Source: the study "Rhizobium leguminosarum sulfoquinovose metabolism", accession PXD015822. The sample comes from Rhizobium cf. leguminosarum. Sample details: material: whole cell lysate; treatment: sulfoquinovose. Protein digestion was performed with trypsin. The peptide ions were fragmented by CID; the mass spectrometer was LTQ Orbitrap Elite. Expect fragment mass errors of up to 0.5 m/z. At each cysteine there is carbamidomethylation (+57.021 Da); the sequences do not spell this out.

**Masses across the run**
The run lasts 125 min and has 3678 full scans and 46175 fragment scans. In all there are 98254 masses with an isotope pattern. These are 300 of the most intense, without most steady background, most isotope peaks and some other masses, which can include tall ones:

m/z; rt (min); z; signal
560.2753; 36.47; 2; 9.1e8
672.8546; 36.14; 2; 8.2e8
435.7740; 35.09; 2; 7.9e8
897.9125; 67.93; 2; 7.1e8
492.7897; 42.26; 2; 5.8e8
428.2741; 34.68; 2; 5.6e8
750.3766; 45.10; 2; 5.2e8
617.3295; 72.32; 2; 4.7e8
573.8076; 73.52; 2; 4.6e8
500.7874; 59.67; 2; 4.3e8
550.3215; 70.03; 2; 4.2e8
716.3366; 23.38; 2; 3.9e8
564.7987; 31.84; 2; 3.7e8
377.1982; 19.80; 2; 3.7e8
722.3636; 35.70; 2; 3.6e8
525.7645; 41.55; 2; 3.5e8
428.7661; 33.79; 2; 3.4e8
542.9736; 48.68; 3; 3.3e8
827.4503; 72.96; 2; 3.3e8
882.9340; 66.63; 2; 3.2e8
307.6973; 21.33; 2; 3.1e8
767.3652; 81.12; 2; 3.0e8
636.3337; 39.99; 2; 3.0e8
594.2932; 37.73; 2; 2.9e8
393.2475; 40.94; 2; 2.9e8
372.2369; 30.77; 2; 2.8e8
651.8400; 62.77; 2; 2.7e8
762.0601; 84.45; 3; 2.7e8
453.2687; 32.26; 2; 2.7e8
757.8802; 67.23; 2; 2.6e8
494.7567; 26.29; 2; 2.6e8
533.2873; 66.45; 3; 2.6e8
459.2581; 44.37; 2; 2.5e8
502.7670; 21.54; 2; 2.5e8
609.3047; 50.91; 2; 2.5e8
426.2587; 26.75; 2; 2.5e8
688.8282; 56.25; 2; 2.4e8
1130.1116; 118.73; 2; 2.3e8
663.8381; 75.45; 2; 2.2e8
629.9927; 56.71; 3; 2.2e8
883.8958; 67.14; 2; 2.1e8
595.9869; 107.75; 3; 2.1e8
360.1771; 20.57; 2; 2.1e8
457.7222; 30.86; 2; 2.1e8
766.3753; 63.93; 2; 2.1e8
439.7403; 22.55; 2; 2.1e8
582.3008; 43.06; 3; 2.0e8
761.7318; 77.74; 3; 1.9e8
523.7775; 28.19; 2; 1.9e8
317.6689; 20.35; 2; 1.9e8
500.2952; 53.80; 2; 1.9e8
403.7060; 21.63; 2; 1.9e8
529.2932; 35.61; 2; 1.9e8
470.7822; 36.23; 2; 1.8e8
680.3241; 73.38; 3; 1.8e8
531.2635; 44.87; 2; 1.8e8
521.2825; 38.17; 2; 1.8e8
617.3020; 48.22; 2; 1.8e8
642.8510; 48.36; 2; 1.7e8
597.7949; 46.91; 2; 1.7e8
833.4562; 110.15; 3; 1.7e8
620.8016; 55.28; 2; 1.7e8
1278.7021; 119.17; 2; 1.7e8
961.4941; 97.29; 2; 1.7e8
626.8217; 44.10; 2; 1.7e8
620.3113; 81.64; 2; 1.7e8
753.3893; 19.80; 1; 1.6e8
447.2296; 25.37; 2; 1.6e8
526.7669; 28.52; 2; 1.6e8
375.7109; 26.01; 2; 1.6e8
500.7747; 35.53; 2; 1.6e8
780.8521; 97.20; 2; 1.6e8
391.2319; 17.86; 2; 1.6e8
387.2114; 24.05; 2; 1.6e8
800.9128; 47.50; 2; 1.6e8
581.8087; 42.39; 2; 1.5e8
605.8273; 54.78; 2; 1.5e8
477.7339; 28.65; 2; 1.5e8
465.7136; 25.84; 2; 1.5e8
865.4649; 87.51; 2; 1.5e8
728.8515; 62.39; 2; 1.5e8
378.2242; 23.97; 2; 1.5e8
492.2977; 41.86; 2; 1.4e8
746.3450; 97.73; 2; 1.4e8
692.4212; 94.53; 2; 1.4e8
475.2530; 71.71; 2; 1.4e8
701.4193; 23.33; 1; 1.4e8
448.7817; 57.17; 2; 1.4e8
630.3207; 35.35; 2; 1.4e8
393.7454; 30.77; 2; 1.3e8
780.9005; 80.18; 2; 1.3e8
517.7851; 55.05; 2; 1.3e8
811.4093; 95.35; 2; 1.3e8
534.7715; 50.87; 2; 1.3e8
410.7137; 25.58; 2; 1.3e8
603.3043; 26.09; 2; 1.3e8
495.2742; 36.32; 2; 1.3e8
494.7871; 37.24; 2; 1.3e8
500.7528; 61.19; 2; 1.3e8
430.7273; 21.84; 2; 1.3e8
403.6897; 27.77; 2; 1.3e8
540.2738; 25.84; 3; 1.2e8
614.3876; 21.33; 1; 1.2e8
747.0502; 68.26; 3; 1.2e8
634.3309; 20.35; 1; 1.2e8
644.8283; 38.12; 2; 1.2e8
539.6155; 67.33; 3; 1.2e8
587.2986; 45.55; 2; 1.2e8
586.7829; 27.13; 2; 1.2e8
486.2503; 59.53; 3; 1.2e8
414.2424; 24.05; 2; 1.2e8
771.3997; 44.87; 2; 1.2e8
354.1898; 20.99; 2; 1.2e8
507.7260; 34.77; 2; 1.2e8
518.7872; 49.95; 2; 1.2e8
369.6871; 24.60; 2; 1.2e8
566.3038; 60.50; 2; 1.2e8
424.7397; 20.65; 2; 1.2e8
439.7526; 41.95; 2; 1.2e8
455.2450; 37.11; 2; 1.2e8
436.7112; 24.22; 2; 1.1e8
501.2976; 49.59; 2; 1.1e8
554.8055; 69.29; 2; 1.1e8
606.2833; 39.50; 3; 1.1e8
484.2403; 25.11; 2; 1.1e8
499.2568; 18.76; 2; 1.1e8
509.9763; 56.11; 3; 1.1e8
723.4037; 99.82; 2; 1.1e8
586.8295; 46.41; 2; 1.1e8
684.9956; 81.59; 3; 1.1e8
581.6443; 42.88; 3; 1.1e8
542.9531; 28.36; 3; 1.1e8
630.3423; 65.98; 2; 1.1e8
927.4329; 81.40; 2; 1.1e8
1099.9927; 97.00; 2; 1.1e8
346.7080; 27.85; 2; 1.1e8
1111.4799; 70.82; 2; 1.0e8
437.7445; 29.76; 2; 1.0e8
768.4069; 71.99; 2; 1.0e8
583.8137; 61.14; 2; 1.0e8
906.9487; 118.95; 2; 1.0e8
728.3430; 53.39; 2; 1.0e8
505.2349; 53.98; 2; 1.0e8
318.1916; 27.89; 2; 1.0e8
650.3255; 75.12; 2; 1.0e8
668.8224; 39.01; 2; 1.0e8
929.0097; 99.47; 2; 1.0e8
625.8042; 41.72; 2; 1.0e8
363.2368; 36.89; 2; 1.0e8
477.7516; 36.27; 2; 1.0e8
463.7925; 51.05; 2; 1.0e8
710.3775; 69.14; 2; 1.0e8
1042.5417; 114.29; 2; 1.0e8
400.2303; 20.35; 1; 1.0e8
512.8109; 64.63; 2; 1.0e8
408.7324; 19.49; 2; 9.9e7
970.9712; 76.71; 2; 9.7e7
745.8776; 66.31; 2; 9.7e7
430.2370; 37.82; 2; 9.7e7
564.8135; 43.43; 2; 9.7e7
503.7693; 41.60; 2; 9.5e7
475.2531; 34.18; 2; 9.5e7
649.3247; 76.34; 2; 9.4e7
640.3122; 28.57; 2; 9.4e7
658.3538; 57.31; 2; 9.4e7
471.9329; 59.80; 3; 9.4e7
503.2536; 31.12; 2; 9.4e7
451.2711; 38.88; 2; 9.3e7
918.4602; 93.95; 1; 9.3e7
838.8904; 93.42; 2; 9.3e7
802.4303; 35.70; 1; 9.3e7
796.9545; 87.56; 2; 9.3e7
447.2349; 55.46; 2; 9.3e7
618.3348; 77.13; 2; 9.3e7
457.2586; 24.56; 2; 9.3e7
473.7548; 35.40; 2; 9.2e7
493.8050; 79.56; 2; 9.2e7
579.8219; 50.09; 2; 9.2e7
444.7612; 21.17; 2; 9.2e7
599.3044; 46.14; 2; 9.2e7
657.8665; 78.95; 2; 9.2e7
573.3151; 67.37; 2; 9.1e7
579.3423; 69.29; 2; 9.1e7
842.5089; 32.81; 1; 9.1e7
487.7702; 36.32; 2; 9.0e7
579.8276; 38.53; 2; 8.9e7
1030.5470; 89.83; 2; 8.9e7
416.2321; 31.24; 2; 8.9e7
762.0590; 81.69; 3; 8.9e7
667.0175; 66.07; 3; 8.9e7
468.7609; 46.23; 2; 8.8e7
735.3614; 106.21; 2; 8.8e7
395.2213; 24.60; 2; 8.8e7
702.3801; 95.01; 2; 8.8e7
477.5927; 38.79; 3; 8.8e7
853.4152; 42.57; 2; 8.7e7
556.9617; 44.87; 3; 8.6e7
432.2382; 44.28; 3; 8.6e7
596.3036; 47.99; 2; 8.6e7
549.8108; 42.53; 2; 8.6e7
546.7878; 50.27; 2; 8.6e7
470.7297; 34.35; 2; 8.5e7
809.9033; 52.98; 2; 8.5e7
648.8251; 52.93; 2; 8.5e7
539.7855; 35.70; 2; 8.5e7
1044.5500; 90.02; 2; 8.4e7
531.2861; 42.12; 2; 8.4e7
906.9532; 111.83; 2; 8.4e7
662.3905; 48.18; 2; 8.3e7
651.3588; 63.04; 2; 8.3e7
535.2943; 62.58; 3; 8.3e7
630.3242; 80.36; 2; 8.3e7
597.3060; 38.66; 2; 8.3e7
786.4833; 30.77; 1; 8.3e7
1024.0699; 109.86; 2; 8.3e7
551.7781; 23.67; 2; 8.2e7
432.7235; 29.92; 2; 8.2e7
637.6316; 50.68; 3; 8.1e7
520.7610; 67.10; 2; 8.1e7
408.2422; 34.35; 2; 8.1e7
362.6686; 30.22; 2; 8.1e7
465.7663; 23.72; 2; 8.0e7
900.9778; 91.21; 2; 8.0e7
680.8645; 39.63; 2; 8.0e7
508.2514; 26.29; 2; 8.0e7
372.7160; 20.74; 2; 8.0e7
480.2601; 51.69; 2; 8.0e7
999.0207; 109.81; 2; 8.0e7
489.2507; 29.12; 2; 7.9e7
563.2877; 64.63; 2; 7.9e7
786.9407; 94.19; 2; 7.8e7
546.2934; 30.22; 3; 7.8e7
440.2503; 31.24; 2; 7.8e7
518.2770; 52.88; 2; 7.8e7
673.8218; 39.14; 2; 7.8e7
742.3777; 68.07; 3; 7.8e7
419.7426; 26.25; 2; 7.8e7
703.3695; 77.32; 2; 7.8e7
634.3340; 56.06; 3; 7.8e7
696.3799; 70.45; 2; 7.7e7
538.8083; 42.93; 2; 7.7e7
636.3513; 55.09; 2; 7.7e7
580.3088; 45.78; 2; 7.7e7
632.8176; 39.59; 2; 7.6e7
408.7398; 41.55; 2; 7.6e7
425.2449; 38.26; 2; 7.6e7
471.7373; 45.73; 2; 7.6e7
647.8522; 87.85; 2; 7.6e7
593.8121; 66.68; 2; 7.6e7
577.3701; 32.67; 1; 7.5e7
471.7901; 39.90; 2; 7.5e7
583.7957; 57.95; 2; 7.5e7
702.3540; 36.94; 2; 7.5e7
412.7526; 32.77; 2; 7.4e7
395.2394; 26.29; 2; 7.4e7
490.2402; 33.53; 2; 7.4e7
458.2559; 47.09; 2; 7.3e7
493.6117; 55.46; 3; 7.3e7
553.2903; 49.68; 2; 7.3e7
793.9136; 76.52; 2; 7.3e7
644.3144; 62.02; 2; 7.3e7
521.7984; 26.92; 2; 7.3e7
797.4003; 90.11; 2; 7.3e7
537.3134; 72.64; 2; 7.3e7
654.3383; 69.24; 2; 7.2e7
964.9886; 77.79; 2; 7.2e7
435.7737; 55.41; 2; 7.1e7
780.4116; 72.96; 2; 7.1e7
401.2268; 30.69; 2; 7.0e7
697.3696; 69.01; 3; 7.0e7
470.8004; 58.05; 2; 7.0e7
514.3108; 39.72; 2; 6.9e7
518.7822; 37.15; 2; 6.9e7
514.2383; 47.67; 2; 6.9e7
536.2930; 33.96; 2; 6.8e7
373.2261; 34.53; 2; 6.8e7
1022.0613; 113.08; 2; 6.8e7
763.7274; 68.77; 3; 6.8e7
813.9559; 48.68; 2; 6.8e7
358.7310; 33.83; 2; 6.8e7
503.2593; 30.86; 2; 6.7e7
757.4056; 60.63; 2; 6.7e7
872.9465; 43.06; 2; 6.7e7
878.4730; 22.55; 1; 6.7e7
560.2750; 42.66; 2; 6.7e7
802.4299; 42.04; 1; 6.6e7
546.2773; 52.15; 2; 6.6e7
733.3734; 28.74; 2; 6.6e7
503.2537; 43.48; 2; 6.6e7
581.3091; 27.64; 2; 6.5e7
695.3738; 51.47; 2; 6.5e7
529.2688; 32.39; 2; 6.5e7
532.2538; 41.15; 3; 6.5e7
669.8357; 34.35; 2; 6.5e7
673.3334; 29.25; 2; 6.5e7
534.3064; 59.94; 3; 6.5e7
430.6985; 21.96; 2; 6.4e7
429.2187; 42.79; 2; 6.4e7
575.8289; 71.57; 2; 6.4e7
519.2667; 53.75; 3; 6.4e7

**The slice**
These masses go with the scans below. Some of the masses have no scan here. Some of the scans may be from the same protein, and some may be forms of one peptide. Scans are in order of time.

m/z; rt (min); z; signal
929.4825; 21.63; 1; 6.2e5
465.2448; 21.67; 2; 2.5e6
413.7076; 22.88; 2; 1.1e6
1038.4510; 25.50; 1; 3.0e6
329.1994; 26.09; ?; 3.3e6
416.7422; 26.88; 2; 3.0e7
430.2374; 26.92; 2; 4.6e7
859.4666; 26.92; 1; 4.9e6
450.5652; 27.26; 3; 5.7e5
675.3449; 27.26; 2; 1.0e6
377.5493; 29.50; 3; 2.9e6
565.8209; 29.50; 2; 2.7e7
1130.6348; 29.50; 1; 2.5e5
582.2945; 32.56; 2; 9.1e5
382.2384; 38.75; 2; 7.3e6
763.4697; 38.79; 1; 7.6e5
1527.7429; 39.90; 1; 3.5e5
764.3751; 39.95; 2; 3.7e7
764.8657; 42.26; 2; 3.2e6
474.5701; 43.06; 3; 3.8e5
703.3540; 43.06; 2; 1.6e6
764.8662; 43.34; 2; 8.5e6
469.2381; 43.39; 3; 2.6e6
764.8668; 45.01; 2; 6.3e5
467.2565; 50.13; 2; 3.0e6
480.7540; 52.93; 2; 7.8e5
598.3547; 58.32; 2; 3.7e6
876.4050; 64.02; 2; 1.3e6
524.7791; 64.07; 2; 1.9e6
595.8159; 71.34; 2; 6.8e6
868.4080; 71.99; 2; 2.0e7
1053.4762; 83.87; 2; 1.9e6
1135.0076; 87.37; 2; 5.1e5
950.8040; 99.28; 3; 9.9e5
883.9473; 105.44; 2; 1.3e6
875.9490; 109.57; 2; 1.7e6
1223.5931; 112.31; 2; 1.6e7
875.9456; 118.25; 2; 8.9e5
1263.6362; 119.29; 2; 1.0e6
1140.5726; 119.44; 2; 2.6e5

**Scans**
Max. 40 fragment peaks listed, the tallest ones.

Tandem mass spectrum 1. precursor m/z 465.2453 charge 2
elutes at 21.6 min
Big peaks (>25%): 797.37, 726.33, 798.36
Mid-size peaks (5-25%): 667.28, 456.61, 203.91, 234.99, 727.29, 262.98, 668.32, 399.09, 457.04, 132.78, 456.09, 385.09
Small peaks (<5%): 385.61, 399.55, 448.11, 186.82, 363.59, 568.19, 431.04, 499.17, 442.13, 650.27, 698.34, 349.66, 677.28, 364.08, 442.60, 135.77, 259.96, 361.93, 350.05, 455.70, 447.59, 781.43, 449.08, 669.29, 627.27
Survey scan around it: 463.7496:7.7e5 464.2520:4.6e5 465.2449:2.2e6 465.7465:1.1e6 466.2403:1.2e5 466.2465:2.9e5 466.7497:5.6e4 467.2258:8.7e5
Interpreted peaks: y2 +AN (203.91); y5 +HQV (568.19); y6 +V (667.28); b2 +YV (262.98); b4 +VH (499.17); b5 +Q (627.27); b6 +V (726.33); b7 +A (797.37); b7 2+ (399.09); y6-NH3 (650.27); a2 (234.99); a6 (698.34); y6 isotope (668.32); b6 isotope (727.29); b7 isotope (798.36)
Leading candidate: YVVHQVAN (almost certain, 99%)

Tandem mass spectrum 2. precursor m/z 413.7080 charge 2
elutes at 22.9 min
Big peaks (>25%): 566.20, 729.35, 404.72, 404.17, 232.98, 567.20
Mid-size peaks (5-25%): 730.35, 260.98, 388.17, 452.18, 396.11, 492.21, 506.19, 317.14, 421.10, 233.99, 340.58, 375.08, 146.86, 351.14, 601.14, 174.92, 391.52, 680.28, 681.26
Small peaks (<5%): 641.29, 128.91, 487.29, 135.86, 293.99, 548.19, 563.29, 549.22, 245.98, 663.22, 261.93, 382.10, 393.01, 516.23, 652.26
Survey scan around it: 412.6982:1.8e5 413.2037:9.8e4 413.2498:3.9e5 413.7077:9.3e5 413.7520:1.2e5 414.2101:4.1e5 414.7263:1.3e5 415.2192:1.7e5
Interpreted peaks: y2 +FK (293.99); y3 +G (351.14); y4 +T (452.18); y5 +N (566.20); y6 +Y (729.35); b2 +PY (260.98); b3 +N (375.08); b6 +TGF (680.28); y5-H2O (548.19); b5-NH3 (516.23); b6-NH3 (663.22); a2 (232.98); a6 (652.26); prec-H2O 2+ (404.72); immonium Y (135.86); y5 isotope (567.20); y6 isotope (730.35)
Leading candidate: PYNTGFK (almost certain, 99%)

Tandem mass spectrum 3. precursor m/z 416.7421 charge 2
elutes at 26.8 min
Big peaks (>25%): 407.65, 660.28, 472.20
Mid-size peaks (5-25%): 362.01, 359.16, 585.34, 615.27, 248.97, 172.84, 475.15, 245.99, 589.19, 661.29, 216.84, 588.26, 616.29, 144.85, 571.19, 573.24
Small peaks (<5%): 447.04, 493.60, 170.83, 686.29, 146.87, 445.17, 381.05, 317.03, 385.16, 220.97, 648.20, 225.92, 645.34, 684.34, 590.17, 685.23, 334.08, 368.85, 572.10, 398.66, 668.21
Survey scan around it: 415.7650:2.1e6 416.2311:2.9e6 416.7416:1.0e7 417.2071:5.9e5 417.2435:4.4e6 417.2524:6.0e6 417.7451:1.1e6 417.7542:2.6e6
Interpreted peaks: y1 +K (146.87); y5 (589.19); y6 +A (660.28); b2 +AT (172.84); b6 (573.24); b7 +L (686.29); y5-H2O (571.19); b3-H2O (225.92); b7-H2O (668.21); a2 (144.85); prec-H2O 2+ (407.65); y5 isotope (590.17); y6 isotope (661.29)
Leading candidate: ATASEILK (more likely than not, 75%)

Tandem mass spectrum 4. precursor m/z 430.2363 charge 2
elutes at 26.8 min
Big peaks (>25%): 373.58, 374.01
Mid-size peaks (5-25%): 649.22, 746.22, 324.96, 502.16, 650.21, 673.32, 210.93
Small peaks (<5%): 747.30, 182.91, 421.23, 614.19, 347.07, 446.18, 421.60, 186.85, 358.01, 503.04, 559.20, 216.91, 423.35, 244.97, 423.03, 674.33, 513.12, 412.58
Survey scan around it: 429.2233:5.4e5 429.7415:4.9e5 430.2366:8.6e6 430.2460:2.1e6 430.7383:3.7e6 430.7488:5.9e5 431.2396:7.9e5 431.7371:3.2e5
Interpreted peaks: y6 (649.22); y6 2+ (324.96); y7 +P (746.22); y7 2+ (373.58); b2 +IP (210.93); a2 (182.91); prec-H2O 2+ (421.23); y6 isotope (650.21); y7 isotope (747.30)
Leading candidate: IPFGSNPK (highly likely, 90%); or IPFPETR (less likely, 10%)
The fragments do not clearly separate these candidates.

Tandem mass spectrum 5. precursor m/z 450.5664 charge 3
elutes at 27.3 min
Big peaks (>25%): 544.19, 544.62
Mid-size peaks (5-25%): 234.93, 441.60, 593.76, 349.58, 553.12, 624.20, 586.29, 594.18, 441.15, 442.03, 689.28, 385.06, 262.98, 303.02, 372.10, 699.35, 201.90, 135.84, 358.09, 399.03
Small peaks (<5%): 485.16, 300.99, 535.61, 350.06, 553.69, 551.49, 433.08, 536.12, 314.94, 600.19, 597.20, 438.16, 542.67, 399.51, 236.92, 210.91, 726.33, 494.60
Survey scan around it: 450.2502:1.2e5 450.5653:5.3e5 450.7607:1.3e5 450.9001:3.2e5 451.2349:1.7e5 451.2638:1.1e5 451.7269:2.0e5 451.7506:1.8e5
Compared with scan 1, this peptide measures about 420.20 Da heavier. Shared peaks include that scan's b2 and b6. Shifted by that mass: scan 1's y2 to 624.20 (y6 here).
Interpreted peaks: y4 (438.16); y5 +N(deam) (553.12); y6 +A (624.20); y9 2+ +HQV (494.60); y10 2+ +V (544.19); b2 +YV (262.98); b6 (726.33); y3-NH3 (350.06); a2 (234.93)
Leading candidate: YVVHQVAN(deam)AYGK (almost certain, 98%)

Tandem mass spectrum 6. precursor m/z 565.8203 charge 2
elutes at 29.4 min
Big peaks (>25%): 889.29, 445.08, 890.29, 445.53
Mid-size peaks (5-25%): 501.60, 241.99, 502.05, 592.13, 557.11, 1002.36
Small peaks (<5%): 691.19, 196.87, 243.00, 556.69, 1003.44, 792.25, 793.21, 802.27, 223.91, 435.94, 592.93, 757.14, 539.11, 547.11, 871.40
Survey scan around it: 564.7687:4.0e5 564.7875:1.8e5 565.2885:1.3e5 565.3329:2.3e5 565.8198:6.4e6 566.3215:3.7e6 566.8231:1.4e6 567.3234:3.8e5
Interpreted peaks: y5 (592.13); y6 +V (691.19); y7 +T (792.25); y8 +P (889.29); y8 2+ (445.08); y9 +I (1002.36); y9 2+ (501.60); b2 +KI (241.99); b5 +PTV (539.11); prec-H2O 2+ (556.69); y5 isotope (592.93); y8 isotope (890.29); y9 isotope (1003.44)
Leading candidate: KIPTVCGSLR (almost certain, 99%)

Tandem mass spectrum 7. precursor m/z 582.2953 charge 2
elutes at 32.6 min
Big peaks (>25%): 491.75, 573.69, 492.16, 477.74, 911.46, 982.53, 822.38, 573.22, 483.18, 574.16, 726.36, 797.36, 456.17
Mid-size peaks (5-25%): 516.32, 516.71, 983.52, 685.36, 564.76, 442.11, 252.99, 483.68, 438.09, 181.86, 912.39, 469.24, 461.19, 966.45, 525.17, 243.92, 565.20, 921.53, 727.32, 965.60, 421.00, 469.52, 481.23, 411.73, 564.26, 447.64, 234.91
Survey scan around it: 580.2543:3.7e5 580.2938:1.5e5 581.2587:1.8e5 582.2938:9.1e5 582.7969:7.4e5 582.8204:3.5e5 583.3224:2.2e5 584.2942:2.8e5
Against scan 1, the neutral mass is about 234.10 Da heavier. The peaks in common include that scan's b6 and b7. Shifted by that mass: that scan's y2 to 438.09 (y4 here).
Interpreted peaks: y2 +AY (252.99); y4 +AN (438.09); b6 (726.36); b7 +A (797.36); b8 +N (911.46); b8 2+ (456.17); b9 +A (982.53); b9 2+ (491.75); b4-H2O (481.23); prec-H2O 2+ (573.69); b6 isotope (727.32); b8 isotope (912.39); b9 isotope (983.52)
Leading candidate: YVVHQVANAY (more likely than not, 75%)

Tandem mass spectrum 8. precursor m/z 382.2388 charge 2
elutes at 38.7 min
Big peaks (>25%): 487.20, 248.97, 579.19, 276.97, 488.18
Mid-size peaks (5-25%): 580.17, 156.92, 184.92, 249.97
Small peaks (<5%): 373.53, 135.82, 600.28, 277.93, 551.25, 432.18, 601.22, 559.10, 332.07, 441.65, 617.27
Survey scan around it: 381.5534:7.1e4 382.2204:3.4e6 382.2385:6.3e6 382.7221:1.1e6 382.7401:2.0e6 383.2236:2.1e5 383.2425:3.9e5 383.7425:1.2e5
Interpreted peaks: y5 (487.20); y6 +I (600.28); b2 +YI (276.97); b6 (617.27); a2 (248.97); y5 isotope (488.18); y6 isotope (601.22)
Leading candidate: YIGGIIK (highly likely, 85%); or YLGGILK (less likely, 10%)
The I/L forms fit the peaks equally well.

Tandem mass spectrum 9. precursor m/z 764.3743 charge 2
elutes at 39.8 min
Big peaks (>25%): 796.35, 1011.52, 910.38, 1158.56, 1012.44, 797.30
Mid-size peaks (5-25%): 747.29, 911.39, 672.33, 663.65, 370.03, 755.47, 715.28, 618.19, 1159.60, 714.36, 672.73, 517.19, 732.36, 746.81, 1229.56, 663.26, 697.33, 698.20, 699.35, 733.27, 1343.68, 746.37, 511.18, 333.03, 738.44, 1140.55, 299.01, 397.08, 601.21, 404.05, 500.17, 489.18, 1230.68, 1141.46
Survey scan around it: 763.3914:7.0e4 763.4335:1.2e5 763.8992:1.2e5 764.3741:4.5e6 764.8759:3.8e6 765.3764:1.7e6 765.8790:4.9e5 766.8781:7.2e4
Interpreted peaks: y3 +SYK (397.08); y4 +N (511.18); y6 +ST (699.35); y7 +P (796.35); y8 +N (910.38); y9 +T (1011.52); y10 +F (1158.56); y11 +A (1229.56); y12 +N (1343.68); y12 2+ (672.33); b3 +AIN (299.01); b5 +AF (517.19); b6 +T (618.19); b7 +N (732.36); y10-H2O (1140.55); y12-H2O 2+ (663.26); b5-NH3 (500.17); b6-NH3 (601.21); b7-H2O (714.36); b7-NH3 (715.28); a5 (489.18); prec-H2O 2+ (755.47); y7 isotope (797.30); y8 isotope (911.39); y9 isotope (1012.44); y10 isotope (1159.60); y11 isotope (1230.68)
Leading candidate: AINAFTNPSTNSYK (highly likely, 90%); or ALNAFTNPSTNSYK (less likely, 10%)
The I/L forms fit the peaks equally well.

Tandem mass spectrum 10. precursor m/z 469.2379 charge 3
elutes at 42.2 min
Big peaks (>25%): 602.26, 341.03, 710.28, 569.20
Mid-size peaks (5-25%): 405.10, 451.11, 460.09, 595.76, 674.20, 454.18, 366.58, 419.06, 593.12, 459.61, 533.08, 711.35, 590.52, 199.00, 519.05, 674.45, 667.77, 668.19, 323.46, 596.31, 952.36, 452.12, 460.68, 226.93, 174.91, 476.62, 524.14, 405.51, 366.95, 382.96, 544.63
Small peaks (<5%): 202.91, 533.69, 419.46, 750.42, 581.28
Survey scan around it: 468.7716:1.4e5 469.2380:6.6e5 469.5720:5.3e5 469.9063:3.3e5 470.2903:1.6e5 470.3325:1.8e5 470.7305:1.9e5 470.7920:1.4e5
Interpreted peaks: y3 +PPK (341.03); y4 +L (454.18); y5 +D (569.20); y6 2+ +Y (366.58); y9 2+ +KDL (544.63); y10 2+ +D (602.26); y11 2+ +M (667.77); b2 +AM (202.91); b6 (674.20); b7 2+ +Y (419.06); b8 +D (952.36); b8 2+ (476.62); b9 2+ +L (533.69); b9-H2O 2+ (524.14); a2 (174.91)
Leading candidate: AMDKDLYDLPPK (almost certain, 99%)

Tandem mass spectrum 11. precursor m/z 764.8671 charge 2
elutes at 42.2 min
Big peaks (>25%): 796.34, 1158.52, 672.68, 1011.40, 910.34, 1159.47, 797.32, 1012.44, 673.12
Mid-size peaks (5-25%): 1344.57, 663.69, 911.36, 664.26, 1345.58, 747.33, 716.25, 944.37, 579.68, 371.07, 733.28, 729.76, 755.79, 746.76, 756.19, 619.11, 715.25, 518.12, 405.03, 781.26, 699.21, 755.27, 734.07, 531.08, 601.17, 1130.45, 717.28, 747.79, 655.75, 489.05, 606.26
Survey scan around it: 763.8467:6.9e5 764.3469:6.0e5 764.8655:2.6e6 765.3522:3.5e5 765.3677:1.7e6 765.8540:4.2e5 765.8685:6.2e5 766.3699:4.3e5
Relative to scan 9, this peptide measures about 0.99 Da heavier. Shared peaks include scan 9's y6, y7, y8, y9, y10 and y12 2+.
Interpreted peaks: y6 (699.21); y7 +P (796.34); y8 +N (910.34); y9 +T (1011.40); y10 +F (1158.52); y10 2+ (579.68); y12 +N(deam)A (1344.57); y12 2+ (672.68); y13 2+ +I (729.76); b4 (371.07); b5 +F (518.12); b6 +T (619.11); b7 +N (733.28); y11-H2O 2+ (606.26); y12-H2O 2+ (663.69); b6-H2O (601.17); b7-H2O (715.25); b7-NH3 (716.25); prec-H2O 2+ (755.79); b7-NH3 isotope (717.28); y7 isotope (797.32); y8 isotope (911.36); y9 isotope (1012.44); y10 isotope (1159.47); y12 isotope (1345.58)
Leading candidate: AIN(deam)AFTNPSTNSYK (highly likely, 85%); or ALN(deam)AFTNPSTNSYK (less likely, 10%)
The I/L forms fit the peaks equally well.

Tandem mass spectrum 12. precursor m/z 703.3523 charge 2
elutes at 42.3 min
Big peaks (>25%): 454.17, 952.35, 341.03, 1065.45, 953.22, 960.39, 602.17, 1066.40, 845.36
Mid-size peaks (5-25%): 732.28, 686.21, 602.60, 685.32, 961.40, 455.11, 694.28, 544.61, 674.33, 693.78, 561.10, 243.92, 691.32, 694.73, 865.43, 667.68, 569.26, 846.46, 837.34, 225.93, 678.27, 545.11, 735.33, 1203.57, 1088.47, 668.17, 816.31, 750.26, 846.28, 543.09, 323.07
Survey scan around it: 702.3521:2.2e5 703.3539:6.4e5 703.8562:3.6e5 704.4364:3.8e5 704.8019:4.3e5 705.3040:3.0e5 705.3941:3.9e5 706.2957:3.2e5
The same neutral mass as scan 10, at another charge and at about the same time. Shared peaks include that scan's b6, b8, y3, y4, y5, y9 2+, y10 2+ and y11 2+.
Interpreted peaks: y2 +PK (243.92); y3 +P (341.03); y4 +L (454.17); y5 +D (569.26); y6 +Y (732.28); y7 +L (845.36); y8 +D (960.39); y9 +K (1088.47); y9 2+ (544.61); y10 +D (1203.57); y10 2+ (602.17); y11 2+ +M (667.68); b5 (561.10); b6 +L (674.33); b7 +Y (837.34); b8 +D (952.35); b9 +L (1065.45); y3-H2O (323.07); b5-H2O (543.09); prec-H2O 2+ (694.28); y4 isotope (455.11); y7 isotope (846.28); b8 isotope (953.22); y8 isotope (961.40); b9 isotope (1066.40)
Leading candidate: AMDKDLYDLPPK (almost certain, 99%)

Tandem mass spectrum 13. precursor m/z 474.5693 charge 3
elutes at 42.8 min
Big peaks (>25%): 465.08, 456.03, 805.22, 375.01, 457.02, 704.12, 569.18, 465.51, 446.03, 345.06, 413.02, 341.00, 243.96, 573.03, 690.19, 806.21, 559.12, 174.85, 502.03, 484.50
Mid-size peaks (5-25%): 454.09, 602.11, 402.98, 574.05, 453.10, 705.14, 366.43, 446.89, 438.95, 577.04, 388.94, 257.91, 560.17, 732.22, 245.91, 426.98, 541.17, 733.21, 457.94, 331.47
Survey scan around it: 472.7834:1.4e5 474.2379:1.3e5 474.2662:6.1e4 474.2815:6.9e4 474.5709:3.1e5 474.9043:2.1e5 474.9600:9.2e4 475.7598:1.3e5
Relative to scan 10, the neutral mass is about 15.99 Da heavier. Shared peaks include that scan's y3, y4, y5, y6 2+ and y10 2+. Moved by the same mass, divided by the ion's charge: that scan's b6 to 690.19, b7 2+ to 426.98, b8 2+ to 484.50.
Interpreted peaks: y2 +PK (243.96); y3 +P (341.00); y4 +L (454.09); y5 +D (569.18); y6 +Y (732.22); y6 2+ (366.43); y10 2+ (602.11); b5 (577.04); b6 +L (690.19); b7 2+ +Y (426.98); b8 2+ +D (484.50); b9 2+ +L (541.17); b5-H2O (559.12)
Leading candidate: AM(ox)DKDLYDLPPK (almost certain, 99%)

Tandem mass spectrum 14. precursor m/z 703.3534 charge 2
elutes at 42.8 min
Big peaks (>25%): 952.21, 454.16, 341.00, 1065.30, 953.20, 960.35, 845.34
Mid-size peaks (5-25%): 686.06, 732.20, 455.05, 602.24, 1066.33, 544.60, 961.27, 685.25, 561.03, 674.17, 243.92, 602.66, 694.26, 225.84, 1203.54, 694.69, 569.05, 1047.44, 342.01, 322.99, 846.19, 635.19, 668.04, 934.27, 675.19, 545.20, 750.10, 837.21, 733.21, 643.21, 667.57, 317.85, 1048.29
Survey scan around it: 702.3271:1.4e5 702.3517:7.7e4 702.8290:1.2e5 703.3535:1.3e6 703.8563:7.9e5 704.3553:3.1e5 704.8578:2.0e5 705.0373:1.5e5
The same neutral mass as scan 10, in a different charge state. The peaks in common include that scan's b6, b8, y3, y4, y5, y9 2+, y10 2+ and y11 2+.
Interpreted peaks: y2 +PK (243.92); y3 +P (341.00); y4 +L (454.16); y5 +D (569.05); y6 +Y (732.20); y7 +L (845.34); y8 +D (960.35); y9 2+ +K (544.60); y10 +D (1203.54); y10 2+ (602.24); y11 2+ +M (667.57); b3 +AMD (317.85); b5 +KD (561.03); b6 +L (674.17); b7 +Y (837.21); b8 +D (952.21); b9 +L (1065.30); y3-H2O (322.99); b8-H2O (934.27); b9-H2O (1047.44); prec-H2O 2+ (694.26); y4 isotope (455.05); b6 isotope (675.19); y6 isotope (733.21); y7 isotope (846.19); b8 isotope (953.20); y8 isotope (961.27); b9 isotope (1066.33)
Leading candidate: AMDKDLYDLPPK (almost certain, 99%)

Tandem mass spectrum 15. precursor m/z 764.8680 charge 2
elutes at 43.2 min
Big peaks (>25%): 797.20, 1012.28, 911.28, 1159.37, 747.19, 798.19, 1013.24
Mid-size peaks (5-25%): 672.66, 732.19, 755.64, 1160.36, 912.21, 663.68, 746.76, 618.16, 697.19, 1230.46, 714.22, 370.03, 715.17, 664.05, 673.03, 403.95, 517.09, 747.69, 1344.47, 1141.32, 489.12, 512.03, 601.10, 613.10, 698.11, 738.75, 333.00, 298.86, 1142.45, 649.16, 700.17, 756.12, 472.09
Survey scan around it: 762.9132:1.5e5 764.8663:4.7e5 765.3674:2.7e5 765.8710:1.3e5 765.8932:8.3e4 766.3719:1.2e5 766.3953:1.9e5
Compared with scan 9, this peptide measures about 0.99 Da heavier. Recurring here: that scan's b3, b5, b6, b7 and y12 2+.
Interpreted peaks: y4 (512.03); y5 +T (613.10); y6 +S (700.17); y7 +P (797.20); y8 +N (911.28); y9 +T (1012.28); y10 +F (1159.37); y11 +A (1230.46); y12 +N (1344.47); y12 2+ (672.66); b3 +AIN (298.86); b4 +A (370.03); b5 +F (517.09); b6 +T (618.16); b7 +N (732.19); y10-H2O (1141.32); y12-H2O 2+ (663.68); b6-NH3 (601.10); b7-H2O (714.22); a5 (489.12); prec-H2O 2+ (755.64); y7 isotope (798.19); y8 isotope (912.21); y9 isotope (1013.24); y10 isotope (1160.36)
Leading candidate: AINAFTNPSTN(deam)SYK (more likely than not, 80%); or ALNAFTNPSTN(deam)SYK (less likely, 10%)
The I/L forms fit the peaks equally well.

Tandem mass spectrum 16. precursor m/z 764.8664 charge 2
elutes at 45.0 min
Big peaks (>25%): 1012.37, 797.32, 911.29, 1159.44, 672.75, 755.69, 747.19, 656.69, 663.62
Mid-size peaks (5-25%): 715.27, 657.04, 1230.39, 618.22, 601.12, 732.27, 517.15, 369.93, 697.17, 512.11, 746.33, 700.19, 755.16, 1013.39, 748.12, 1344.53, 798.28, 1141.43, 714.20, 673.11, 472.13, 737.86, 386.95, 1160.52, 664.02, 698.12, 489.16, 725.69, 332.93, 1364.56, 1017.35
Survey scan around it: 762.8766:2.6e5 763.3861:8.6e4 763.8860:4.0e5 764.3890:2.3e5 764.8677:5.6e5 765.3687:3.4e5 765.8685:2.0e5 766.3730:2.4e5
Against scan 9, this peptide measures about 0.98 Da heavier. Recurring here: scan 9's b5, b6, b7 and y12 2+.
Interpreted peaks: y4 (512.11); y6 +ST (700.19); y7 +P (797.32); y8 +N (911.29); y9 +T (1012.37); y10 +F (1159.44); y11 +A (1230.39); y12 +N (1344.53); y12 2+ (672.75); b5 (517.15); b6 +T (618.22); b7 +N (732.27); b10 +PST (1017.35); y10-H2O (1141.43); b6-NH3 (601.12); b7-H2O (714.20); b7-NH3 (715.27); b13-H2O (1364.56); a5 (489.16); prec-H2O 2+ (755.69); y7 isotope (798.28); y9 isotope (1013.39); y10 isotope (1160.52)
Leading candidate: AINAFTNPSTN(deam)SYK (more likely than not, 80%); or ALNAFTNPSTN(deam)SYK (less likely, 10%)
The I/L forms fit the peaks equally well.

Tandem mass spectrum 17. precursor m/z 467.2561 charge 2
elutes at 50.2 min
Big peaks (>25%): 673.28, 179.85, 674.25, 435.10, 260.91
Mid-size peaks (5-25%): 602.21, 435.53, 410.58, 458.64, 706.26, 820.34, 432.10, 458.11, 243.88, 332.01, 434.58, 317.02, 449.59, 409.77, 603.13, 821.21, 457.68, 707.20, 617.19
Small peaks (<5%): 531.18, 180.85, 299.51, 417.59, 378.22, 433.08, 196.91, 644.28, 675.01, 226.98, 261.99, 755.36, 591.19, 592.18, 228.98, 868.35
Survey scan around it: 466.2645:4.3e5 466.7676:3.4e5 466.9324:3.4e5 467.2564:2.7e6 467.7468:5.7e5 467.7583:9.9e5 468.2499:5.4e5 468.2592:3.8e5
Interpreted peaks: y3 +GIK (317.02); y4 +D (432.10); y6 +GL (602.21); y7 +A (673.28); y8 +M(ox) (820.34); y8 2+ (410.58); b2 +LM(ox) (260.91); b3 +A (332.01); b6 +GLD (617.19); prec-H2O 2+ (458.11); y4 isotope (433.08); y6 isotope (603.13); y8 isotope (821.21)
Leading candidate: LM(ox)AGLDGIK (almost certain, 99%)

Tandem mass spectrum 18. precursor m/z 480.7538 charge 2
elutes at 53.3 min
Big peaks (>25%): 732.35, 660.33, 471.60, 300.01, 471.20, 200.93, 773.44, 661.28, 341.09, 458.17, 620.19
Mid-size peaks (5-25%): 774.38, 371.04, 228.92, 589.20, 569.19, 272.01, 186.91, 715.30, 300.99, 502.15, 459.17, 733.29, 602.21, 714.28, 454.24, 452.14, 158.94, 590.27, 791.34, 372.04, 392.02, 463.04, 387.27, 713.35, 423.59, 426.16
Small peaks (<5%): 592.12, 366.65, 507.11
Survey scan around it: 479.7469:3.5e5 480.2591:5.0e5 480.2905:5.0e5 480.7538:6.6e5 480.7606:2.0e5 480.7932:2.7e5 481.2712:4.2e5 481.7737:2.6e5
Compared with scan 12, the neutral mass is about 445.20 Da lighter. Shared peaks include that scan's y3, y4, y5 and y6. Shifted by that mass: that scan's b6 to 228.92 (b2 here), b7 to 392.02 (b3 here), b8 to 507.11 (b4 here), b9 to 620.19 (b5 here).
Interpreted peaks: y3 +PPK (341.09); y4 +L (454.24); y5 +D (569.19); y6 +Y (732.35); y6 2+ (366.65); b2 +DL (228.92); b3 +Y (392.02); b4 +D (507.11); b5 +L (620.19); y6-H2O (714.28); y6-NH3 (715.30); b5-H2O (602.21); a2 (200.93); a5 (592.12); prec-H2O 2+ (471.60); y6 isotope (733.29)
Leading candidate: DLYDLPPK (almost certain, 99%)

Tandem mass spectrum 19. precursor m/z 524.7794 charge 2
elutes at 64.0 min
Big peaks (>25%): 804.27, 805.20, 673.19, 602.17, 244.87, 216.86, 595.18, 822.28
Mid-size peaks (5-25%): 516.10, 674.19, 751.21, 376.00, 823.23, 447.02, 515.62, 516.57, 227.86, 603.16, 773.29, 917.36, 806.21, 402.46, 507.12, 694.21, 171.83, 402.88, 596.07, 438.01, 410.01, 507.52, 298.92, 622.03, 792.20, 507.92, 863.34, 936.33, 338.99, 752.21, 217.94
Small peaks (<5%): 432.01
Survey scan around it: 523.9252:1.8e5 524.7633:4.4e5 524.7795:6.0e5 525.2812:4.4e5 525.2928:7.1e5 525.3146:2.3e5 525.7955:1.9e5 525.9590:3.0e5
Relative to scan 17, this peptide measures about 115.05 Da heavier. The peaks in common include scan 17's y4, y6 and y7. Shifted by that mass: that scan's b2 to 376.00 (b3 here), b3 to 447.02 (b4 here).
Interpreted peaks: y4 (432.01); y6 +GL (602.17); y7 +A (673.19); y8 +M (804.27); y8 2+ (402.46); y9 +L (917.36); b2 +ML (244.87); b3 +M (376.00); b4 +A (447.02); a2 (216.86); prec-H2O 2+ (515.62); y6 isotope (603.16); y7 isotope (674.19); y8 isotope (805.20)
Leading candidate: MLMAGLDGIK (almost certain, 99%)

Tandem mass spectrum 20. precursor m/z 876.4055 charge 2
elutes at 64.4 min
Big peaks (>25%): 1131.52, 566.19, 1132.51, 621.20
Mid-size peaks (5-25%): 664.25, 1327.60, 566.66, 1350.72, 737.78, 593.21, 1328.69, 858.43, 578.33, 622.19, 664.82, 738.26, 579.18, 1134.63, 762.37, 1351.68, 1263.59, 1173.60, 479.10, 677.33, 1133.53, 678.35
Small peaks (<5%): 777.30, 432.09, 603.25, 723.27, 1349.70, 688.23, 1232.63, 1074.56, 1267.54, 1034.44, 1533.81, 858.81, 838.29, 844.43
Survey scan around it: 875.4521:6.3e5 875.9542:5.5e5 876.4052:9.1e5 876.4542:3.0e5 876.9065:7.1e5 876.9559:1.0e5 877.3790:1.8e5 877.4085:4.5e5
Interpreted peaks: y6 (723.27); y7 +D (838.29); y9 +PV (1034.44); y10 +P (1131.52); y10 2+ (566.19); y12 +PV (1327.60); y12 2+ (664.25); y13 2+ +F (737.78); b6 (621.20); b6-H2O (603.25); a6 (593.21); b6 isotope (622.19); y10 isotope (1132.51); y12 isotope (1328.69)
Leading candidate: GGYFPVPPVDSAQDM(ox)R (highly likely, 90%)

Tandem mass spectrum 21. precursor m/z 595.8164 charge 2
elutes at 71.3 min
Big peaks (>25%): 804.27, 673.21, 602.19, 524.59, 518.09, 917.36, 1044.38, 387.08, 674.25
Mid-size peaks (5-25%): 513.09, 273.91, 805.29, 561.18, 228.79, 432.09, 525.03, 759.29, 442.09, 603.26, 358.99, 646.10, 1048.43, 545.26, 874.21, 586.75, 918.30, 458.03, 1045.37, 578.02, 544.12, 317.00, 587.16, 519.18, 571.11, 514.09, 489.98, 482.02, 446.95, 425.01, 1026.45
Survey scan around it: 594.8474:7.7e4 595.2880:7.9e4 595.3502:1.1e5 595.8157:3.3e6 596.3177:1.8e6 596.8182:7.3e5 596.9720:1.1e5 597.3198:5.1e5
Against scan 19, this peptide measures about 142.07 Da heavier. The peaks in common include scan 19's y4, y6, y7, y8 and y9. Moved by the same mass: that scan's b2 to 387.08 (b4 here), b3 to 518.09 (b5 here).
Interpreted peaks: y3 +GIK (317.00); y4 +D (432.09); y5 +L (545.26); y6 +G (602.19); y7 +A (673.21); y8 +M (804.27); y9 +L (917.36); y10 +M (1048.43); y10 2+ (524.59); b3 +AAM (273.91); b4 +L (387.08); b5 +M (518.09); b7 +AG (646.10); b8 +L (759.29); b9 +D (874.21); b11 +GI (1044.38); b6-H2O (571.11); b11-H2O (1026.45); a4 (358.99); a5 (489.98); a6 (561.18); prec-H2O 2+ (586.75); b5 isotope (519.18); y6 isotope (603.26); y7 isotope (674.25); y8 isotope (805.29); y9 isotope (918.30); b11 isotope (1045.37)
Leading candidate: AAMLMAGLDGIK (almost certain, 99%)

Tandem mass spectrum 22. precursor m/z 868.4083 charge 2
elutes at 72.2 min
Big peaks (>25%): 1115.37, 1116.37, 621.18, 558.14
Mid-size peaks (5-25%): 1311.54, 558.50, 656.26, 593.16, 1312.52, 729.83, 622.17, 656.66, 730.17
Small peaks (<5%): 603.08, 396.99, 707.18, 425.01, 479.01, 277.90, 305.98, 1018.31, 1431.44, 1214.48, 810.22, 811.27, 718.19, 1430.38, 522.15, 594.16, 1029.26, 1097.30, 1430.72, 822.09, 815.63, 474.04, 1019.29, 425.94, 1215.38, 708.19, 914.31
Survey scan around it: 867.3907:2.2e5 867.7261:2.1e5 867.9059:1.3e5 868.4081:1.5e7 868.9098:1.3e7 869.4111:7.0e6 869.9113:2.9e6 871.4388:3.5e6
Compared with scan 20, this peptide measures about 15.99 Da lighter. Recurring here: that scan's b6. Shifted by that mass, divided by the ion's charge: scan 20's y6 to 707.18, y9 to 1018.31, y10 to 1115.37, y10 2+ to 558.14, y12 to 1311.54.
Interpreted peaks: y2 +MR (305.98); y6 (707.18); y9 +PVD (1018.31); y10 +P (1115.37); y10 2+ (558.14); y11 +V (1214.48); y12 +P (1311.54); y12 2+ (656.26); y13 2+ +F (729.83); b3 +GGY (277.90); b4 +F (425.01); b5 +P (522.15); b6 +V (621.18); b7 +P (718.19); b9 +PV (914.31); b14 (1430.38); a4 (396.99); a6 (593.16); b4 isotope (425.94); b6 isotope (622.17); y6 isotope (708.19); y9 isotope (1019.29); y11 isotope (1215.38); y12 isotope (1312.52)
Leading candidate: GGYFPVPPVDSAQDMR (almost certain, 99%)

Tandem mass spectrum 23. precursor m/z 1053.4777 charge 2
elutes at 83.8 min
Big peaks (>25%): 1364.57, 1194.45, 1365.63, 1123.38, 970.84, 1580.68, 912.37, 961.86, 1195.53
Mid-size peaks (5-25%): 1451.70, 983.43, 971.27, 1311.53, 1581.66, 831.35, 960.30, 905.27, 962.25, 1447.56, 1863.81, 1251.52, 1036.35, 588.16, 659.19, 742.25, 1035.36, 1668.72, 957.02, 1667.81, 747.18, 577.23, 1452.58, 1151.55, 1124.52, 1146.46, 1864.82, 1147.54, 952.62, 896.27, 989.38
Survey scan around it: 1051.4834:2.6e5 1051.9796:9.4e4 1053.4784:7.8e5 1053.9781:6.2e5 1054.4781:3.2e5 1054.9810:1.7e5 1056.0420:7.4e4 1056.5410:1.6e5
Interpreted peaks: y6 (742.25); y8 +GL (912.37); y9 +A (983.43); y10 +Y (1146.46); y13 +GDE (1447.56); y17 (1863.81); b6 (588.16); b7 +A (659.19); b9 +GD (831.35); b10 +E (960.30); b11 +Y (1123.38); b12 +A (1194.45); b13 +G (1251.52); b14 +L (1364.57); b15 +S (1451.70); b16 +E (1580.68); b17 +S (1667.81); b11 isotope (1124.52); b12 isotope (1195.53); b14 isotope (1365.63); b15 isotope (1452.58); b16 isotope (1581.66); b17 isotope (1668.72); y17 isotope (1864.82)
Leading candidate: GGKPTFAGDEYAGLSESCLF (almost certain, 99%)

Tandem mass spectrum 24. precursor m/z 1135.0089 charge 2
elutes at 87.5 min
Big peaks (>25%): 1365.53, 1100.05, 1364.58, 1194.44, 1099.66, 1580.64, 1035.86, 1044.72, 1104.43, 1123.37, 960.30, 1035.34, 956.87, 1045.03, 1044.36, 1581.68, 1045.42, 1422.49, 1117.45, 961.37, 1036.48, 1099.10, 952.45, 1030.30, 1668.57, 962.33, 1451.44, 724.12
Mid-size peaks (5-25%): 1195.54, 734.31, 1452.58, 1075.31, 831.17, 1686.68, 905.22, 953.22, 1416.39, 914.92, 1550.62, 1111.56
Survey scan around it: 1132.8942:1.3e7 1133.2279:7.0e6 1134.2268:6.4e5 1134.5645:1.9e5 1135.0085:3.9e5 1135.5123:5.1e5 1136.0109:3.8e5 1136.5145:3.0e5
Relative to scan 23, the neutral mass is about 163.06 Da heavier. The peaks in common include scan 23's b9, b10, b11, b12, b14 and b16. Moved by the same mass: that scan's y6 to 905.22 (y7 here), y8 to 1075.31 (y9 here).
Interpreted peaks: y7 (905.22); y9 +GL (1075.31); b9 (831.17); b10 +E (960.30); b11 +Y (1123.37); b12 +A (1194.44); b14 +GL (1364.58); b16 +SE (1580.64); b20 2+ (1044.36); b10 isotope (961.37); b12 isotope (1195.54); b16 isotope (1581.68)
Leading candidate: GGKPTFAGDEYAGLSESCLFY (highly likely, 90%)

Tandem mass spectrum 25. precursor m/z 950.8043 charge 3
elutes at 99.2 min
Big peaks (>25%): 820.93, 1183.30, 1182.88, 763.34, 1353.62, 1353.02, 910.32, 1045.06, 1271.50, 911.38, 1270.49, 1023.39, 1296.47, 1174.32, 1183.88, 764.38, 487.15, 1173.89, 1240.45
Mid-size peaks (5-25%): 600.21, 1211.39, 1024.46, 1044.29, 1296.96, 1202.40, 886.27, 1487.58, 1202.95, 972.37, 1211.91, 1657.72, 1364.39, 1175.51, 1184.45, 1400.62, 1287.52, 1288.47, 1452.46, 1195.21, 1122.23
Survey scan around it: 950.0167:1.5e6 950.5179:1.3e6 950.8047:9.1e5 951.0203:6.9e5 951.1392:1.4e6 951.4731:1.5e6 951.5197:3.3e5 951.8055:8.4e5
Interpreted peaks: y5 (487.15); y6 +I (600.21); y7 +Y (763.34); y8 +F (910.32); y9 +L (1023.39); y10 +C (1183.30); y11 +S (1270.49); b14 (1364.39); b20 2+ (1044.29); b22 2+ +YI (1182.88); b23 2+ +G (1211.39); b25 2+ +GI (1296.47); b26 2+ +I (1353.02); b22-NH3 2+ or b22-H2O 2+ (1173.89); b23-NH3 2+ or b23-H2O 2+ (1202.40); b25-NH3 2+ or b25-H2O 2+ (1287.52); y7 isotope (764.38); y8 isotope (911.38); y9 isotope (1024.46)
Leading candidate: GGKPTFAGDEYAGLSESCLFYIGGIIK (highly likely, 90%)

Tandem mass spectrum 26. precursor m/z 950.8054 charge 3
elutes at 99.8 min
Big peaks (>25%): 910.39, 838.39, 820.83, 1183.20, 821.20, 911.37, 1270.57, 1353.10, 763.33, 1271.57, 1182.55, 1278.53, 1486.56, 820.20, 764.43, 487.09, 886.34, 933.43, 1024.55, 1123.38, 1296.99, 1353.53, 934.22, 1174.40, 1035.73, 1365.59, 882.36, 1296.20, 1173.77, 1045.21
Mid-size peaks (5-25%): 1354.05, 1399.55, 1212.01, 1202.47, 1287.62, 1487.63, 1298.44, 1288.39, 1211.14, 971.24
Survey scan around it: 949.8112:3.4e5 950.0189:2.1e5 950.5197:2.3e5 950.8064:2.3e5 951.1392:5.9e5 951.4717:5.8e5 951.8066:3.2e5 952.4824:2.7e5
The same precursor as scan 25. Recurring here: that scan's b22 2+, b23 2+, b25 2+, b26 2+, y5, y7, y8 and y11.
Interpreted peaks: y5 (487.09); y7 +YI (763.33); y8 +F (910.39); y11 +SCL (1270.57); y12 +E (1399.55); y13 +S (1486.56); b11 (1123.38); b19 2+ (971.24); b22 2+ +FYI (1182.55); b23 2+ +G (1211.14); b25 2+ +GI (1296.20); b26 2+ +I (1353.10); b22-H2O 2+ or b22-NH3 2+ (1173.77); b23-NH3 2+ or b23-H2O 2+ (1202.47); y8 isotope (911.37); y11 isotope (1271.57); y13 isotope (1487.63)
Leading candidate: GGKPTFAGDEYAGLSESCLFYIGGIIK (highly likely, 90%)

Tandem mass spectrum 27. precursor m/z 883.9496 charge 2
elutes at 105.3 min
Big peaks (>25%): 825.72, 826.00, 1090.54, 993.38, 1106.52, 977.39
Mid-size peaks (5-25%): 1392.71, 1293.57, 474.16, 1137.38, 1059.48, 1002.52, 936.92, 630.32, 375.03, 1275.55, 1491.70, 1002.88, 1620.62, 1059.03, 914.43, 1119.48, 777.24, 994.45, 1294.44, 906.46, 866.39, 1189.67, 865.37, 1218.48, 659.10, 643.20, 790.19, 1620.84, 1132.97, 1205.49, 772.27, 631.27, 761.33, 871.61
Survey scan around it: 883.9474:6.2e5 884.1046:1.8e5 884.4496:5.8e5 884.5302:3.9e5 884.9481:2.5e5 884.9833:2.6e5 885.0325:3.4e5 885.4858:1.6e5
Interpreted peaks: y3 +VEK (375.03); y4 +V (474.16); y6 +GV (630.32); y7 +M (761.33); y9 +SE (977.39); y10 +L (1090.54); y11 +V (1189.67); b7 (790.19); b10 +SEM (1137.38); b12 +GV (1293.57); b13 +V (1392.71); b14 +V (1491.70); b15 +E (1620.62); b6-H2O (659.10); b7-H2O (772.27); b10-H2O (1119.48); b12-H2O (1275.55); b12 isotope (1294.44)
Leading candidate: SEM(ox)LTVLSEMGVVVEK (highly likely, 95%); or SEMLTVLSEM(ox)GVVVEK (less likely, 5%)
Same sequence; the site is what is uncertain.

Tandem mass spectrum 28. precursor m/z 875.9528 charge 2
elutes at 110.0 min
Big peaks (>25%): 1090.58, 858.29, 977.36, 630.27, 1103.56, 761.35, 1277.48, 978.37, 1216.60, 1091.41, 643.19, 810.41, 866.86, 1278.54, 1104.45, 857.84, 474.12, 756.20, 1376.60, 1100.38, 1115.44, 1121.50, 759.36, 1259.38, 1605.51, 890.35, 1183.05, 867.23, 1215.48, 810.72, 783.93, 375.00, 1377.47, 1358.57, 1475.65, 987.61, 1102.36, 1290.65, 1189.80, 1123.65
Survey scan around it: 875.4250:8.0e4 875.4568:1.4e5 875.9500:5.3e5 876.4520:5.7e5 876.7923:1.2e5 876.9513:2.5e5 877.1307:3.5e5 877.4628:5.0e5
Relative to scan 27, the neutral mass is about 15.99 Da lighter. Shared peaks include that scan's y3, y4, y6, y7, y9, y10 and y11. Moved by the same mass: scan 27's b10 to 1121.50, b12 to 1277.48, b13 to 1376.60, b14 to 1475.65.
Interpreted peaks: y3 +VEK (375.00); y4 +V (474.12); y6 +GV (630.27); y7 +M (761.35); y8 +E (890.35); y9 +S (977.36); y10 +L (1090.58); y11 +V (1189.80); y12 +T (1290.65); b10 (1121.50); b12 +GV (1277.48); b13 +V (1376.60); b14 +V (1475.65); b6-H2O (643.19); b13-H2O (1358.57); prec-H2O 2+ (866.86); y9 isotope (978.37); y10 isotope (1091.41); b12 isotope (1278.54); b13 isotope (1377.47)
Leading candidate: SEMLTVLSEMGVVVEK (almost certain, 99%)

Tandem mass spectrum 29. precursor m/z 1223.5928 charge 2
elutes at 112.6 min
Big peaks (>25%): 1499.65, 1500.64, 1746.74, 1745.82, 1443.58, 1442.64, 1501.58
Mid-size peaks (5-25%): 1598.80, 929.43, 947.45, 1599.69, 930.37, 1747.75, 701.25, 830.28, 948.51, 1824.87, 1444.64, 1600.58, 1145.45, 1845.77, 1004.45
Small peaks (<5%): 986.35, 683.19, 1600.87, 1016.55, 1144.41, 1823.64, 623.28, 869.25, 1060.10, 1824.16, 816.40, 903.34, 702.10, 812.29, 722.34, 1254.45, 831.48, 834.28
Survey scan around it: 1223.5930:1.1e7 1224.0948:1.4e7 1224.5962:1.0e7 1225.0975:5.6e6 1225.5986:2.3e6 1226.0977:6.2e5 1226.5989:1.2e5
Interpreted peaks: y5 (623.28); y6 +V (722.34); y7 +F (869.25); y8 +F (1016.55); y9 +E (1145.45); y12 +PEA (1442.64); y13 +G (1499.65); y14 +V (1598.80); y15 +F (1745.82); b8 (701.25); b10 +FV (947.45); b11 +G (1004.45); b8-H2O (683.19); b9-H2O (830.28); b10-H2O (929.43); b11-H2O (986.35); b8 isotope (702.10); b9-H2O isotope (831.48); b10-H2O isotope (930.37); b10 isotope (948.51); y12 isotope (1443.58); y13 isotope (1500.64); y14 isotope (1599.69); y15 isotope (1746.74)
Leading candidate: ASGIGDTVFVGPEAEFFVFDDVK (highly likely, 90%)

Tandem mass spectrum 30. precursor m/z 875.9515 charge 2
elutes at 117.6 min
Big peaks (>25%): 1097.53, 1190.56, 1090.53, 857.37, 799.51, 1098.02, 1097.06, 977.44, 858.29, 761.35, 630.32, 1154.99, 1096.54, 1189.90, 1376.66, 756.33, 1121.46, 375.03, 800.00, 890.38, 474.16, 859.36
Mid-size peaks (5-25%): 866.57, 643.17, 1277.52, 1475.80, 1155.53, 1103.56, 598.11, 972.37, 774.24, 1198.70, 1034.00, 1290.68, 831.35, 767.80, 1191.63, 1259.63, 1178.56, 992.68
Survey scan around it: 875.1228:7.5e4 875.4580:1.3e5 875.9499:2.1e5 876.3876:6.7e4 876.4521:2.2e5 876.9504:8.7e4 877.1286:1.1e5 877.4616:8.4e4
Same precursor as scan 28, but 8 min later. Recurring here: scan 28's y3, y4, y6, y7, y8, y9, y10 and y12.
Interpreted peaks: y3 +VEK (375.03); y4 +V (474.16); y6 +GV (630.32); y7 +M (761.35); y8 +E (890.38); y9 +S (977.44); y10 +L (1090.53); y12 +TV (1290.68); y14 2+ +ML (767.80); b7 (774.24); b10 +SEM (1121.46); b11 +G (1178.56); b12 +V (1277.52); b13 +V (1376.66); b14 +V (1475.80); b6-H2O (643.17); b7-H2O (756.33); b9-H2O (972.37); b10-H2O (1103.56); b12-H2O (1259.63)
Leading candidate: SEMLTVLSEMGVVVEK (almost certain, 99%)

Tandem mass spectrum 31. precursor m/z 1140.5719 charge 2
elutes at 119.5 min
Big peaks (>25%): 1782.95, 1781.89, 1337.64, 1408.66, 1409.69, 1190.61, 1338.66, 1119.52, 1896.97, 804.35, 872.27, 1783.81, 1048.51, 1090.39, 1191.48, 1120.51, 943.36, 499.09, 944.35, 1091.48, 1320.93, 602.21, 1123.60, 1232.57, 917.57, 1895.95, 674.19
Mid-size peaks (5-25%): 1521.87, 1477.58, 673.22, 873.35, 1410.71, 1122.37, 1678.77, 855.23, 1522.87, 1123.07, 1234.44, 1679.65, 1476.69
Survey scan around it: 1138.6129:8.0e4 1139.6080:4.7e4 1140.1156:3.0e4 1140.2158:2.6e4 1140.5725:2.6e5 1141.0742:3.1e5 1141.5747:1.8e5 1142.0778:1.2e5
Against scan 21, this peptide measures about 1089.51 Da heavier. Recurring here: that scan's y6, y7, y8, y9 and y10. Moved by the same mass: scan 21's b4 to 1476.69 (b14 here), y4 to 1521.87 (y15 here).
Interpreted peaks: y6 (602.21); y7 +A (673.22); y8 +M (804.35); y9 +L (917.57); y10 +M (1048.51); y11 +A (1119.52); y12 +A (1190.61); y13 +F (1337.64); y14 +A (1408.66); y15 +L (1521.87); y17 +PY (1781.89); y18 +N (1895.95); b5 (499.09); b8 +PYL (872.27); b9 +A (943.36); b10 +F (1090.39); b12 +AA (1232.57); b14 +ML (1476.69); b16 +MA (1678.77); b8-NH3 (855.23); b8 isotope (873.35); b10 isotope (1091.48); y11 isotope (1120.51); y12 isotope (1191.48); y13 isotope (1338.66); y14 isotope (1409.69); y15 isotope (1522.87); b16 isotope (1679.65); y17 isotope (1782.95)
Leading candidate: DPTANPYLAFAAMLMAGLDGIK (almost certain, 99%)

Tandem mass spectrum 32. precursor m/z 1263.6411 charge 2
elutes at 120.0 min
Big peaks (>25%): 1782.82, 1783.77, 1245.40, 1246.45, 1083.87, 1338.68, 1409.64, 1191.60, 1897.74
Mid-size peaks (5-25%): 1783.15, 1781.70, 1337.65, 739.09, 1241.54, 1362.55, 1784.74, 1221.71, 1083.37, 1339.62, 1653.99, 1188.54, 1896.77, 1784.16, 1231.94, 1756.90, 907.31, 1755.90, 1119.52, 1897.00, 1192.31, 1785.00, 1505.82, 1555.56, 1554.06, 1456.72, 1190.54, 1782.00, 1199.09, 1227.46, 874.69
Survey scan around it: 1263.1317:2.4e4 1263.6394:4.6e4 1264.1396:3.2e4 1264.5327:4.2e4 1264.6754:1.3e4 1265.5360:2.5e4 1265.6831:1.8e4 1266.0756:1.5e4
Interpreted peaks: y11 (1119.52); y12 +A (1190.54); y13 +F (1337.65); y17 (1781.70); y21 2+ (1083.37)
Leading candidate: FPDPTANPYLAFAAMLMAGLDGIK with an M+2 precursor (less likely, 35%); or FPDPTAN(deam)PYLAFAAMLMAGLDGIK with an M+1 precursor (less likely, 20%)
The 1 Da shift has two readings: isotope or deamidation.

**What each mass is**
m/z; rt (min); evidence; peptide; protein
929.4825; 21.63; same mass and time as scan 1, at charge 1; YVVHQVAN; glnA
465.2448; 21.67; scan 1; YVVHQVAN; glnA
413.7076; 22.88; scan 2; PYNTGFK; glnA
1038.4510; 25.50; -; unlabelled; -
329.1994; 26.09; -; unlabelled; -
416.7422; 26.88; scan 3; ATASEILK (uncertain); glnA, if the peptide is right
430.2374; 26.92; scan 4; IPFGSNPK; glnA
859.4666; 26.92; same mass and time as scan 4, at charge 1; IPFGSNPK; glnA
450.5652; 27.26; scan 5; YVVHQVAN(deam)AYGK; glnA
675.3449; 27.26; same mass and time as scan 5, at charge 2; YVVHQVAN(deam)AYGK; glnA
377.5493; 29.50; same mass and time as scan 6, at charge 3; KIPTVCGSLR; glnA
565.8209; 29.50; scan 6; KIPTVCGSLR; glnA
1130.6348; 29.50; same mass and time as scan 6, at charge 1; KIPTVCGSLR; glnA
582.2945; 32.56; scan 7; YVVHQVANAY (uncertain); glnA, if the peptide is right
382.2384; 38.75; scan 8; YIGGIIK; glnA (or a close relative)
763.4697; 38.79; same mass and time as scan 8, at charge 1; YIGGIIK; glnA (or a close relative)
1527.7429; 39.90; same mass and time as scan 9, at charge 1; AINAFTNPSTNSYK; glnA
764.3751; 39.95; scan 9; AINAFTNPSTNSYK; glnA
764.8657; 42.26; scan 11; AIN(deam)AFTNPSTNSYK; glnA
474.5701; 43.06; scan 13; AM(ox)DKDLYDLPPK; glnA
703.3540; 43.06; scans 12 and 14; AMDKDLYDLPPK; glnA
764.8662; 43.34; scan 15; AINAFTNPSTN(deam)SYK (I or L uncertain); glnA
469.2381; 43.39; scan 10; AMDKDLYDLPPK; glnA
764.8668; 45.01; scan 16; AINAFTNPSTN(deam)SYK (I or L uncertain); glnA
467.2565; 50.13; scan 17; LM(ox)AGLDGIK; glnA
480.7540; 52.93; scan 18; DLYDLPPK; glnA
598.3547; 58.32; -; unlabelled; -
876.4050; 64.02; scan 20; GGYFPVPPVDSAQDM(ox)R; glnA
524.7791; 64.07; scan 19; MLMAGLDGIK; glnA
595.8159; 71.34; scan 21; AAMLMAGLDGIK; glnA
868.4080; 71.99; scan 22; GGYFPVPPVDSAQDMR; glnA
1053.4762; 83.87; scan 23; GGKPTFAGDEYAGLSESCLF; glnA
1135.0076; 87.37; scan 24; GGKPTFAGDEYAGLSESCLFY; glnA
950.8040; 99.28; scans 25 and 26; GGKPTFAGDEYAGLSESCLFYIGGIIK; glnA
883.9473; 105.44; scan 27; SEM(ox)LTVLSEMGVVVEK (site uncertain); glnA
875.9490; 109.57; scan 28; SEMLTVLSEMGVVVEK; glnA
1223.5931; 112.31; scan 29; ASGIGDTVFVGPEAEFFVFDDVK; a variant or close relative of glnA
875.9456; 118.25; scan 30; SEMLTVLSEMGVVVEK; glnA
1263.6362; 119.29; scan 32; FPDPTANPYLAFAAMLMAGLDGIK with an M+2 precursor (only a guess); glnA, if the peptide is right
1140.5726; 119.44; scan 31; DPTANPYLAFAAMLMAGLDGIK; glnA

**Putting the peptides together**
- Scans 1, 2, 4, 5, 6, 8, 9, 10, 11, 12, 13, 14, 15, 16, 17, 18, 19, 20, 21, 22, 23, 24, 25, 26, 27, 28, 29, 30 and 31: 19 peptides of Glutamine synthetase (glnA, P09826, Rhizobium leguminosarum) or of its close relatives. Scans 3, 7 and 32 may belong here too.